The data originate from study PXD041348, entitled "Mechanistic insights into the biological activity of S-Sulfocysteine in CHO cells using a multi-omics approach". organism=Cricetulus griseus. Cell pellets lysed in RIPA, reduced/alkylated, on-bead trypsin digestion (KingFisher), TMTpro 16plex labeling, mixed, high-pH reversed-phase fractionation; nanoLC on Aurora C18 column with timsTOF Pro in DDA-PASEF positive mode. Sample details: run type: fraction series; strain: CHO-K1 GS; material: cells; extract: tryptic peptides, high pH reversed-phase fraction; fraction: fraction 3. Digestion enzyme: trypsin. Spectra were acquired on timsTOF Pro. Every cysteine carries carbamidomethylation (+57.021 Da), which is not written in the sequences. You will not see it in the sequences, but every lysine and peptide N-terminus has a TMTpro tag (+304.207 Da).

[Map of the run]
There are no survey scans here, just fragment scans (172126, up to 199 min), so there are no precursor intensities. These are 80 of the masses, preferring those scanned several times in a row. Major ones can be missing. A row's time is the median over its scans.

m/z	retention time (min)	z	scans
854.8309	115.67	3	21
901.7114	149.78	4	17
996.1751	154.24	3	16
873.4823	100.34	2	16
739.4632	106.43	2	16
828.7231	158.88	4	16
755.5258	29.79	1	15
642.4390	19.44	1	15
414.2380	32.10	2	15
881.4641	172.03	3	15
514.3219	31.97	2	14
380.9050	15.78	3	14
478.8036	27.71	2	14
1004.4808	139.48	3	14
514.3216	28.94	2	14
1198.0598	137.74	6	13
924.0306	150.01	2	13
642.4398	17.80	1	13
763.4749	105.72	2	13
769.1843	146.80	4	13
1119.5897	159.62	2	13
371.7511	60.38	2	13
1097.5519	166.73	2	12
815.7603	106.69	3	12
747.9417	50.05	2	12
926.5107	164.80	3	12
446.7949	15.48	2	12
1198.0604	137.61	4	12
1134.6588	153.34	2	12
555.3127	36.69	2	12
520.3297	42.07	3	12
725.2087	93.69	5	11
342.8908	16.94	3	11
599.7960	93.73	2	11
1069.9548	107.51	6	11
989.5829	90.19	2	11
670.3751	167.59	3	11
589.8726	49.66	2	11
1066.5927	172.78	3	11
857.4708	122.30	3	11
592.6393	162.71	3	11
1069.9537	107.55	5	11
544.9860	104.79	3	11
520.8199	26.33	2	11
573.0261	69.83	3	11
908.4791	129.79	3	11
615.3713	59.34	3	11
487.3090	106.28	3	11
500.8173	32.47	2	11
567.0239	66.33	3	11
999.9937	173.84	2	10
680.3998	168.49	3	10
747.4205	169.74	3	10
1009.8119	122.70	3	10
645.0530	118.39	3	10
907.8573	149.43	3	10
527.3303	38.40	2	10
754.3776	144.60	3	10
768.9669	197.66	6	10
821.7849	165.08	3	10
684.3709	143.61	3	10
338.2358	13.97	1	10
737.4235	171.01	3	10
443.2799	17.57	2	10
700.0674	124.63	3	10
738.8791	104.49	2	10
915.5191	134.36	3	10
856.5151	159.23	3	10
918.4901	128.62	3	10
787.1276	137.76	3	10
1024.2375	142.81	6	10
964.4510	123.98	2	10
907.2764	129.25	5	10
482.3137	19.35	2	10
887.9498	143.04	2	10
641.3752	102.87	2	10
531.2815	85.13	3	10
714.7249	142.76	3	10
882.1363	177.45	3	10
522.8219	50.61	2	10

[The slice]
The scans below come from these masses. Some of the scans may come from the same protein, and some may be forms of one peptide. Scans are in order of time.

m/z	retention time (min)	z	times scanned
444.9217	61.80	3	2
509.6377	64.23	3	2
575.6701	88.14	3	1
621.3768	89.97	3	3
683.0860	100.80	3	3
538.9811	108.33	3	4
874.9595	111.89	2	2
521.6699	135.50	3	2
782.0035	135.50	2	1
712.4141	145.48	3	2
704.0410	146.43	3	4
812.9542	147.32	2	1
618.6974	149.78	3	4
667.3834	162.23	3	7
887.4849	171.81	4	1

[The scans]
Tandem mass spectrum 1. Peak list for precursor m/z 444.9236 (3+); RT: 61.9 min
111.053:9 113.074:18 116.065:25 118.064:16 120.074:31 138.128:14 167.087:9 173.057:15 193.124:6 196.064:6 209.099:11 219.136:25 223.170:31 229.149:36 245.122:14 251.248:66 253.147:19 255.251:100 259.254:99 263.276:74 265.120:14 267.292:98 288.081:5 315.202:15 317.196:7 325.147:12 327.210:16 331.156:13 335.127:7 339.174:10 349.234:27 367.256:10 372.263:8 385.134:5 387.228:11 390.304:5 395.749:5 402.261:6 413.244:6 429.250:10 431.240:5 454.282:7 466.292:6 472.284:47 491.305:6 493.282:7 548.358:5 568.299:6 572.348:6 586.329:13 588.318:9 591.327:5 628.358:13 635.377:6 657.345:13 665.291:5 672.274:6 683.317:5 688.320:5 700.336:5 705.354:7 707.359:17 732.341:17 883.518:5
Fragment ions: no assignments
Putative peptide: none found

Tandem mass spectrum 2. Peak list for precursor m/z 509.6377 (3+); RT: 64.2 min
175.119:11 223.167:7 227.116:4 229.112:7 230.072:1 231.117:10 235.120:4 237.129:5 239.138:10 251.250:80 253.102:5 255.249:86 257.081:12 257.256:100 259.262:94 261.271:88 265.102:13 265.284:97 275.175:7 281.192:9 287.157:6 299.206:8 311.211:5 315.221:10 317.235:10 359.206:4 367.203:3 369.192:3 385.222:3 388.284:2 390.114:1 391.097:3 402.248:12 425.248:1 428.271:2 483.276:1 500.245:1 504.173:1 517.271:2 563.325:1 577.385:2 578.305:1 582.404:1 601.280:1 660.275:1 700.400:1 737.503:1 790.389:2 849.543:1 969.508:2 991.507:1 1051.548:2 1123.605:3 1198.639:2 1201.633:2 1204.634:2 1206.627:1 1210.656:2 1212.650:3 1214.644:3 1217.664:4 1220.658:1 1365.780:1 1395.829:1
Fragment ions: y1+ = 175.12, y3-NH3+ = 385.22, y3+ = 402.25, y4-NH3+ = 500.25, y4+ = 517.27, b4++ = 563.33, y5-NH3+ = 660.28, b1+ = 737.50, y6+ = 790.39
Putative peptide: KLCDNLR (confidence 0.90)
Source protein: Eukaryotic translation initiation factor 3 subunit A (Eif3a, A0A8C2LEX6)

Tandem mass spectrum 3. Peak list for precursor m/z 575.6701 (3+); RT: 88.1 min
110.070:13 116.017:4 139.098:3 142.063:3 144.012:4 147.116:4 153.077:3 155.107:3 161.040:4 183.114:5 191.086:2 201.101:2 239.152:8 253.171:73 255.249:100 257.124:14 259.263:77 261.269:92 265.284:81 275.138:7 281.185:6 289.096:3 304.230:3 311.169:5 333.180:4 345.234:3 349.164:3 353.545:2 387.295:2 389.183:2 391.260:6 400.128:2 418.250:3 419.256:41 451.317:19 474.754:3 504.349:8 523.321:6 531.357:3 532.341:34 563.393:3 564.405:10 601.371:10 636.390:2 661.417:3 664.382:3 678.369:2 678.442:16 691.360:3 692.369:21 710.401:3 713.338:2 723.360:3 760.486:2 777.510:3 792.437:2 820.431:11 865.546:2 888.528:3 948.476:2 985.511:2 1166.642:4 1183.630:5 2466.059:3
Fragment ions: a1+ = 391.26, b1+ = 419.26, y1+ = 451.32, a2+ = 504.35, b2+ = 532.34, y2+ = 564.41, y3-NH3+ = 661.42, a3+ = 664.38, y3+ = 678.44, b3+ = 692.37, y4-NH3+ = 760.49, y4+ = 777.51, a4+ = 792.44, b4+ = 820.43, b5+ = 948.48
Putative peptide: NICQQVNIK (confidence 0.99)
Source protein: Eukaryotic translation initiation factor 3 subunit A (Eif3a, A0A8C2LEX6)

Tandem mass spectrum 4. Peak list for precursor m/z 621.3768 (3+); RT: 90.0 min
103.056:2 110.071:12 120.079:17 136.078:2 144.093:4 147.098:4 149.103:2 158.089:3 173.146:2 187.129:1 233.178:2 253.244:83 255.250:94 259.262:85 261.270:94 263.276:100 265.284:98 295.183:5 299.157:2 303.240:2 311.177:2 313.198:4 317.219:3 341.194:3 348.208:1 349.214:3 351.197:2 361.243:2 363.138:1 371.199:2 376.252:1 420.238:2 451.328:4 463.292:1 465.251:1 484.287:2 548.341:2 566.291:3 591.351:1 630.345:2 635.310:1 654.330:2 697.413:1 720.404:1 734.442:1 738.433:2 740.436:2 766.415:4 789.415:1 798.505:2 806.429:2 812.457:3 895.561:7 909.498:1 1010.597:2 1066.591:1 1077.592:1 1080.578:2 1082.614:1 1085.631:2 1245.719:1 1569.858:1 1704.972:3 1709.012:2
Fragment ions: F immonium = 120.08, b1+ = 420.24, y1+ = 451.33, b3++ = 484.29, b7-H2O++ = 697.41, y4+ = 798.51, y5+ = 895.56, y6+ = 1010.60
Putative peptide: DKDPSLFK (confidence 0.90)
Source protein: Multidrug resistance-associated protein 1 (Abcc1, A0A9J7EZT7)

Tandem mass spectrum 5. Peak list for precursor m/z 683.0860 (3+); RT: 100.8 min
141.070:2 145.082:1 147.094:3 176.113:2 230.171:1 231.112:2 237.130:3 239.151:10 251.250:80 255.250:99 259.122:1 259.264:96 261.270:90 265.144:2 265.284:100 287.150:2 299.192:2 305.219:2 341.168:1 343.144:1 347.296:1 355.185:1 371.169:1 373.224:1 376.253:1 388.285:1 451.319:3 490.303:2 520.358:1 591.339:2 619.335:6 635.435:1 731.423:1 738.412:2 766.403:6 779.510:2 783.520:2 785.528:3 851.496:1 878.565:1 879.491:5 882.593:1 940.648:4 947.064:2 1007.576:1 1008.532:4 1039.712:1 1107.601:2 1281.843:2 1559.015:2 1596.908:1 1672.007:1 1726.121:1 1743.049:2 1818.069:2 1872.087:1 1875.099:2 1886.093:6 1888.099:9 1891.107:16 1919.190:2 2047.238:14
Fragment ions: b1+ = 376.25, y1+ = 451.32, b2+ = 490.30, y4++ = 520.36, a3+ = 591.34, b3+ = 619.34, a4+ = 738.41, b4+ = 766.40, a5+ = 851.50, b5+ = 879.49, y3+ = 940.65, b6+ = 1008.53, y4+ = 1039.71, b7+ = 1107.60, y6+ = 1281.84, b9+ = 1596.91, y9+ = 1672.01, precursor+ = 2047.24
Putative peptide: ANEFLEVGKK (confidence 0.90)
Source protein: Eukaryotic translation initiation factor 3 subunit A (Eif3a, A0A8C2LEX6)

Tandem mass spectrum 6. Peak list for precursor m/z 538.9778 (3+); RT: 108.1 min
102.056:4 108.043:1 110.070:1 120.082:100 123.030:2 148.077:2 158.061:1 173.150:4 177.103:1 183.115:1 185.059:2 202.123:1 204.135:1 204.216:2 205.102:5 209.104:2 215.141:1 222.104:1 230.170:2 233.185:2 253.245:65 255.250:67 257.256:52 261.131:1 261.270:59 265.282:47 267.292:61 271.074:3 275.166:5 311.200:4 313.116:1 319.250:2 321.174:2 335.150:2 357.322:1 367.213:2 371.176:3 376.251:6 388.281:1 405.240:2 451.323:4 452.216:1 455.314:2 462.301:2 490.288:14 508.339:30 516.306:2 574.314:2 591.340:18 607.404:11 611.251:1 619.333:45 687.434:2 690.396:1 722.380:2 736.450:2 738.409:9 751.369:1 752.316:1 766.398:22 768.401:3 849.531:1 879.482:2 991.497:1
Against scan 5, this peptide measures about 432.32 Da lighter. The peaks in common include that scan's b1+, b3+, b4+, b5+ and y1+. Moved by the same mass: that scan's y6+ to 849.53 (y5+ here).
Fragment ions: F immonium = 120.08, b1+ = 376.25, y1+ = 451.32, a2+ = 462.30, b2+ = 490.29, y2+ = 508.34, a3+ = 591.34, y3+ = 607.40, b3+ = 619.33, y4+ = 736.45, a4+ = 738.41, b4+ = 766.40, y5+ = 849.53, b5+ = 879.48, b6-NH3+ = 991.50
Putative peptide: ANEFLEVGK (confidence 0.90)
Source protein: Eukaryotic translation initiation factor 3 subunit A (Eif3a, A0A8C2LEX6)

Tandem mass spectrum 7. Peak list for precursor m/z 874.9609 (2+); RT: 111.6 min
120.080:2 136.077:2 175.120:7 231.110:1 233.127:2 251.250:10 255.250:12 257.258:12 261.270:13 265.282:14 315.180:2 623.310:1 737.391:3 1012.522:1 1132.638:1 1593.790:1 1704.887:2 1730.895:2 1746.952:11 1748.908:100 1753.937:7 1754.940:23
Fragment ions: F immonium = 120.08, Y immonium = 136.08, y1+ = 175.12, y6+ = 737.39, b7+ = 1012.52, precursor+ = 1748.91
Putative peptide: TLSFGSDLNYATR (confidence 0.60)
Source protein: Eukaryotic translation initiation factor 3 subunit A (Eif3a, A0A8C2LEX6), if the peptide is right

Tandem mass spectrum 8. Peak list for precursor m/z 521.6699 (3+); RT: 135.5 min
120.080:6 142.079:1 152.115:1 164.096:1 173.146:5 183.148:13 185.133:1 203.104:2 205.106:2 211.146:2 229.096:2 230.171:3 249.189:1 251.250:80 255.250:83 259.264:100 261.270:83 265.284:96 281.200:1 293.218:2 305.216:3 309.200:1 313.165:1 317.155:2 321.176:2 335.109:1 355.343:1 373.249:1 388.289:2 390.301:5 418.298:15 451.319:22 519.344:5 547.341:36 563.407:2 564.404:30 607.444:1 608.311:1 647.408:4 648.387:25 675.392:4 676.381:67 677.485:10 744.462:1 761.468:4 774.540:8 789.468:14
Fragment ions: whole tag = 305.22, a1+ = 390.30, b1+ = 418.30, y1+ = 451.32, a2+ = 519.34, b2+ = 547.34, y2+ = 564.40, a3+ = 648.39, b3+ = 676.38, y3+ = 677.49, a4+ = 761.47, y4+ = 774.54, b4+ = 789.47
Putative peptide: LEEIPLIK (confidence 0.99)
Source protein: Eukaryotic translation initiation factor 3 subunit A (Eif3a, A0A8C2LEX6)

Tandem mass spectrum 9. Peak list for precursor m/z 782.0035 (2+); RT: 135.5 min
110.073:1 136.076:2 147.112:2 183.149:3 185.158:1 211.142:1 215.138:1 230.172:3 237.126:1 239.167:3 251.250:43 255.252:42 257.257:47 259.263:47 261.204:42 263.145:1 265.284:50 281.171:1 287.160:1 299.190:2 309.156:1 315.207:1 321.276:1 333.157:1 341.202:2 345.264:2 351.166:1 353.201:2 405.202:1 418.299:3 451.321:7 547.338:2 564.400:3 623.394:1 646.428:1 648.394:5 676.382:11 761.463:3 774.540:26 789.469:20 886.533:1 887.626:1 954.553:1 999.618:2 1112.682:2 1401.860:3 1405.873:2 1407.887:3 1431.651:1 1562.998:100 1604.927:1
The same neutral mass as scan 8, in a different charge state and at about the same time. The peaks in common include scan 8's b1+, b2+, b3+, b4+, y1+, y2+ and y4+.
Fragment ions: b1+ = 418.30, y1+ = 451.32, b2+ = 547.34, y2+ = 564.40, a3+ = 648.39, b3+ = 676.38, y4+ = 774.54, b4+ = 789.47, b5+ = 886.53, y5+ = 887.63, b6+ = 999.62, b7+ = 1112.68, precursor+ = 1563.00
Putative peptide: LEEIPLIK (confidence 0.99)
Source protein: Eukaryotic translation initiation factor 3 subunit A (Eif3a, A0A8C2LEX6)

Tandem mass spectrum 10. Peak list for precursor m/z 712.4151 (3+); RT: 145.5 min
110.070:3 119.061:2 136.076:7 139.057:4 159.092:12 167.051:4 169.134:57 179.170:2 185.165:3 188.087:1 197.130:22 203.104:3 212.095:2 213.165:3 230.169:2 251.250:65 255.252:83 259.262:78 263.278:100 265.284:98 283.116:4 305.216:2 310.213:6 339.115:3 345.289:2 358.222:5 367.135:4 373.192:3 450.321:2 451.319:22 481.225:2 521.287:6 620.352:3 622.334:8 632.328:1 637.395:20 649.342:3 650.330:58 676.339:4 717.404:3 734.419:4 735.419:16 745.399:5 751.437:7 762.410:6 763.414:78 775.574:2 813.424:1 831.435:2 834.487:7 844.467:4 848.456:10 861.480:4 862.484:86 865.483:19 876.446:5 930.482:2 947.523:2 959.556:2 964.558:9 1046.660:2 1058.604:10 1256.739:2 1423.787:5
Fragment ions: W immonium = 159.09, whole tag = 305.22, int(IVP) = 310.21, y1+ = 451.32, b2+ = 521.29, a3+ = 622.33, y2+ = 637.40, b3+ = 650.33, y3-NH3+ = 734.42, a4+ = 735.42, b4-H2O+ = 745.40, y3+ = 751.44, b4+ = 763.41, a5+ = 834.49, b5-H2O+ = 844.47, y4-NH3+ = 848.46, b5+ = 862.48, y4+ = 865.48, y5-NH3+ = 947.52, y5+ = 964.56, b7+ = 1058.60, y8-NH3+ = 1256.74
Putative peptide: SEEIVPVLVNNWK (confidence 0.99)
Source protein: Multidrug resistance-associated protein 1 (Abcc1, A0A9J7EZT7)

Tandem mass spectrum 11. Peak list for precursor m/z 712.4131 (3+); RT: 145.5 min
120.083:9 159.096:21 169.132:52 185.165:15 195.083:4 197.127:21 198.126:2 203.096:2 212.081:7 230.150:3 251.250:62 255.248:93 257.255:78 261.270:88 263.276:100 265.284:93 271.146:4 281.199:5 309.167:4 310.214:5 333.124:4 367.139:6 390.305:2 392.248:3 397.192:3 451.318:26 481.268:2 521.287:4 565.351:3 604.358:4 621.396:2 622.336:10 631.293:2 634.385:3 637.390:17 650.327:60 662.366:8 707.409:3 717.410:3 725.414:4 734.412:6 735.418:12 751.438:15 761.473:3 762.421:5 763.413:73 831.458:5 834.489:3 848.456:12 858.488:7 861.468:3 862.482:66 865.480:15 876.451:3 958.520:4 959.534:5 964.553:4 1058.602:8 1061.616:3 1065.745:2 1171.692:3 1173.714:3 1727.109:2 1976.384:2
Same precursor as scan 10 and at about the same time. The peaks in common include that scan's b4+, b5+, b7+, y1+, y2+, y3+, y4+ and y5+.
Fragment ions: int(IVP) = 310.21, b1+ = 392.25, y1+ = 451.32, b2+ = 521.29, a3+ = 622.34, y2+ = 637.39, b3+ = 650.33, y3-NH3+ = 734.41, a4+ = 735.42, y3+ = 751.44, b4+ = 763.41, a5+ = 834.49, y4-NH3+ = 848.46, b5+ = 862.48, y4+ = 865.48, b6+ = 959.53, y5+ = 964.55, b7+ = 1058.60, b8+ = 1171.69
Putative peptide: SEEIVPVLVNNWK (confidence 0.99)
Source protein: Multidrug resistance-associated protein 1 (Abcc1, A0A9J7EZT7)

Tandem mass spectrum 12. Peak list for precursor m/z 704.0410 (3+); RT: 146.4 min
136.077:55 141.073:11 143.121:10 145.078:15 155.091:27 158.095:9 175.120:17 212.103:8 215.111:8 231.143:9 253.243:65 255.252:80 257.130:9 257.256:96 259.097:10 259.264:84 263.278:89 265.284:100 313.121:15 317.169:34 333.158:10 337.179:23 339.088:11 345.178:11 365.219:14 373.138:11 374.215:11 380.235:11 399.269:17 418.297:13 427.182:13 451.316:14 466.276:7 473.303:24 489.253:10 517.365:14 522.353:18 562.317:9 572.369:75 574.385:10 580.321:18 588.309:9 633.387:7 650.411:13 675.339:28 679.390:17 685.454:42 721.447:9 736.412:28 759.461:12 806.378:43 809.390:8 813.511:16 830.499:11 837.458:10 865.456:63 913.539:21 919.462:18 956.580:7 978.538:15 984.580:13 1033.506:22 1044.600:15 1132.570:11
Fragment ions: y1+ = 175.12, int(STVG) = 345.18, y3+ = 374.22, b3-H2O+ = 562.32, b3+ = 580.32, y5+ = 588.31, y6+ = 675.34, b4+ = 679.39, b5+ = 736.41, y7+ = 806.38, a6+ = 837.46, b6+ = 865.46, y8+ = 919.46, b7+ = 978.54, y9+ = 1033.51, y10+ = 1132.57
Putative peptide: SSTVGEIVNLMSVDAQR (confidence 0.99)
Source protein: Multidrug resistance-associated protein 1 (Abcc1, A0A9J7EZT7)

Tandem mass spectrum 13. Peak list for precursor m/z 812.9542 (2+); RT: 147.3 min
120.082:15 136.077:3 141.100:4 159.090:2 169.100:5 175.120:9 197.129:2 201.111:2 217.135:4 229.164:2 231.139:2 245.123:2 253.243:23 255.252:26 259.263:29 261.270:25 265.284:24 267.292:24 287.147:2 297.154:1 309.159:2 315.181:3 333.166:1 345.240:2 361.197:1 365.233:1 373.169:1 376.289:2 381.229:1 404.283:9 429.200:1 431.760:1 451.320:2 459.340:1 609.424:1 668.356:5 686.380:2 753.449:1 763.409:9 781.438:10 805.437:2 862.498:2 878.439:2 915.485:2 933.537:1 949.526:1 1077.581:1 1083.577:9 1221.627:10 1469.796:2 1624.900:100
Fragment ions: F immonium = 120.08, y1+ = 175.12, a1+ = 376.29, b1+ = 404.28, y6+ = 763.41, b5+ = 862.50, y7+ = 878.44, b6+ = 933.54, y10+ = 1221.63, precursor+ = 1624.90
Putative peptide: VPFVDAFQLER (confidence 0.80)
Source protein: Eukaryotic translation initiation factor 3 subunit A (Eif3a, A0A8C2LEX6), if the peptide is right

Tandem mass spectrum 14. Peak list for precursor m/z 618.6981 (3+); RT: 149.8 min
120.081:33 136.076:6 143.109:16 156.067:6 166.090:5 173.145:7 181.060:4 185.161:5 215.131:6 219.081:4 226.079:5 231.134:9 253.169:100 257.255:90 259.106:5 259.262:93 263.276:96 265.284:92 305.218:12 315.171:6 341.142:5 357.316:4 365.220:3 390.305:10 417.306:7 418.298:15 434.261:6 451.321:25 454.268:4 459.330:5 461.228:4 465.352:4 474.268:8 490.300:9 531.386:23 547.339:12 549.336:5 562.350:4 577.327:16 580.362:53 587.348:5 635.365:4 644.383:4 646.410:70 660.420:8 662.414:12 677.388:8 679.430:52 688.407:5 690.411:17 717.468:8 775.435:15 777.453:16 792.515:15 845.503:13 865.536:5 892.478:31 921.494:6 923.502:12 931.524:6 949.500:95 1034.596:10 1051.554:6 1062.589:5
Fragment ions: a1+ = 390.31, b1+ = 418.30, y1+ = 451.32, b2+ = 531.39, y2-H2O+ = 562.35, y2+ = 580.36, b3+ = 646.41, y3-NH3+ = 662.41, y3+ = 679.43, b4+ = 777.45, y4+ = 792.52, b5+ = 892.48, b6+ = 949.50, a7+ = 1034.60, b7+ = 1062.59
Putative peptide: LLDMDGIIVEK (confidence 0.99)
Source protein: Eukaryotic translation initiation factor 3 subunit A (Eif3a, A0A8C2LEX6)

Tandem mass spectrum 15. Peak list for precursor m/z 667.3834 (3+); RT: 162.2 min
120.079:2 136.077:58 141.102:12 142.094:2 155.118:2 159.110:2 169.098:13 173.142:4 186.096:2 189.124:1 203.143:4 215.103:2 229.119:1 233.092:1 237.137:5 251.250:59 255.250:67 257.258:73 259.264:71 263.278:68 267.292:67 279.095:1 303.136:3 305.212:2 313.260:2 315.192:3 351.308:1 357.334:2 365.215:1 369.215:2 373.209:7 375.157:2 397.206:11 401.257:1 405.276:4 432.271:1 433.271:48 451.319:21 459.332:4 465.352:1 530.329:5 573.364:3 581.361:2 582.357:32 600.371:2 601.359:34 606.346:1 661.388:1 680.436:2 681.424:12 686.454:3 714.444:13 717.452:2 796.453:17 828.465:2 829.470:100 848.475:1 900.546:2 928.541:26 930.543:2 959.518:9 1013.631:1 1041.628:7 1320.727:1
Fragment ions: Y immonium = 136.08, int(PA-CO) = 141.10, int(PA) = 169.10, int(DV) = 215.10, int(LD) = 229.12, int(YD) = 279.10, whole tag = 305.21, int(PALD) = 397.21, a1+ = 405.28, b1+ = 433.27, y1+ = 451.32, b2+ = 530.33, a3+ = 573.36, y2+ = 582.36, b3+ = 601.36, precursor-H2O+++ = 661.39, y3+ = 681.42, a4+ = 686.45, b4+ = 714.44, y4+ = 796.45, b5+ = 829.47, a6+ = 900.55, b6+ = 928.54, y5+ = 959.52, a7+ = 1013.63, b7+ = 1041.63
Putative peptide: QPALDVLYDVMK (confidence 0.99)
Source protein: Eukaryotic translation initiation factor 3 subunit A (Eif3a, A0A8C2LEX6)

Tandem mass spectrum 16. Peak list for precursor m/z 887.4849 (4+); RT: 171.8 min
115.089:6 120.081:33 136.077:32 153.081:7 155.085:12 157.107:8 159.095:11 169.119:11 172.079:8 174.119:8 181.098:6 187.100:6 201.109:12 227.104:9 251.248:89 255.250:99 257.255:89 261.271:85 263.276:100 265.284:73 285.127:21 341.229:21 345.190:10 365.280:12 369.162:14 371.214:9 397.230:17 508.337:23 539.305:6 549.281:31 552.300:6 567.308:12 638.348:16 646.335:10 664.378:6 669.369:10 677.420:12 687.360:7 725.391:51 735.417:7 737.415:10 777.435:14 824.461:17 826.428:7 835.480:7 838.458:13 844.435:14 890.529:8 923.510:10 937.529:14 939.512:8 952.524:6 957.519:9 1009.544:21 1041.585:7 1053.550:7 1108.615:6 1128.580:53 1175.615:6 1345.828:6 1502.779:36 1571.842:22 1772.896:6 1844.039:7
Fragment ions: F immonium = 120.08, y2+ = 508.34, b2+ = 549.28, int(PEGALV) = 567.31, b3+ = 646.34, y4+ = 725.39, y12-NH3++ = 737.42, y5+ = 824.46, b5-H2O+ = 826.43, b5+ = 844.44, b6-H2O+ = 939.51, y6+ = 952.52, b6+ = 957.52, y7+ = 1009.54, b7-H2O+ = 1053.55, y8+ = 1108.62, b8+ = 1128.58, b11+ = 1502.78
Putative peptide: DEPPTLNGINFSIPEGALVAVVGQVGCGK (confidence 0.90)
Source protein: Multidrug resistance-associated protein 1 (Abcc1, A0A9J7EZT7)

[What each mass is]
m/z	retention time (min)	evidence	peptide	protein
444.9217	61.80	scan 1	unknown	-
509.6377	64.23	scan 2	KLCDNLR	Eif3a
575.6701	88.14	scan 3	NICQQVNIK	Eif3a
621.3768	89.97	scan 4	DKDPSLFK	Abcc1
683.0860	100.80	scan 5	ANEFLEVGKK	Eif3a
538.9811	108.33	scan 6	ANEFLEVGK	Eif3a
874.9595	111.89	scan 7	TLSFGSDLNYATR (uncertain)	Eif3a, if the peptide is right
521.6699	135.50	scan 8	LEEIPLIK	Eif3a
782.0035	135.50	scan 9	LEEIPLIK	Eif3a
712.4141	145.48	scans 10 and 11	SEEIVPVLVNNWK	Abcc1
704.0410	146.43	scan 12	SSTVGEIVNLMSVDAQR	Abcc1
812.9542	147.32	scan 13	VPFVDAFQLER (uncertain)	Eif3a, if the peptide is right
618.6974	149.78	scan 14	LLDMDGIIVEK	Eif3a
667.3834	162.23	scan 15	QPALDVLYDVMK	Eif3a
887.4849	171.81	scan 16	DEPPTLNGINFSIPEGALVAVVGQVGCGK	Abcc1

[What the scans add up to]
- Scans 2, 3, 5, 6, 8, 9, 14 and 15: 7 peptides of Eukaryotic translation initiation factor 3 subunit A (Eif3a, A0A8C2LEX6). These scans cover residues 15-36, 76-84, 196-202, 341-351 and 704-711 of its 1361 residues. Scans 7 and 13 may belong here too.
- Scans 4, 10, 11, 12 and 16: 4 peptides of Multidrug resistance-associated protein 1 (Abcc1, A0A9J7EZT7). These scans cover residues 277-289, 336-343, 445-461 and 684-712 of its 1554 residues.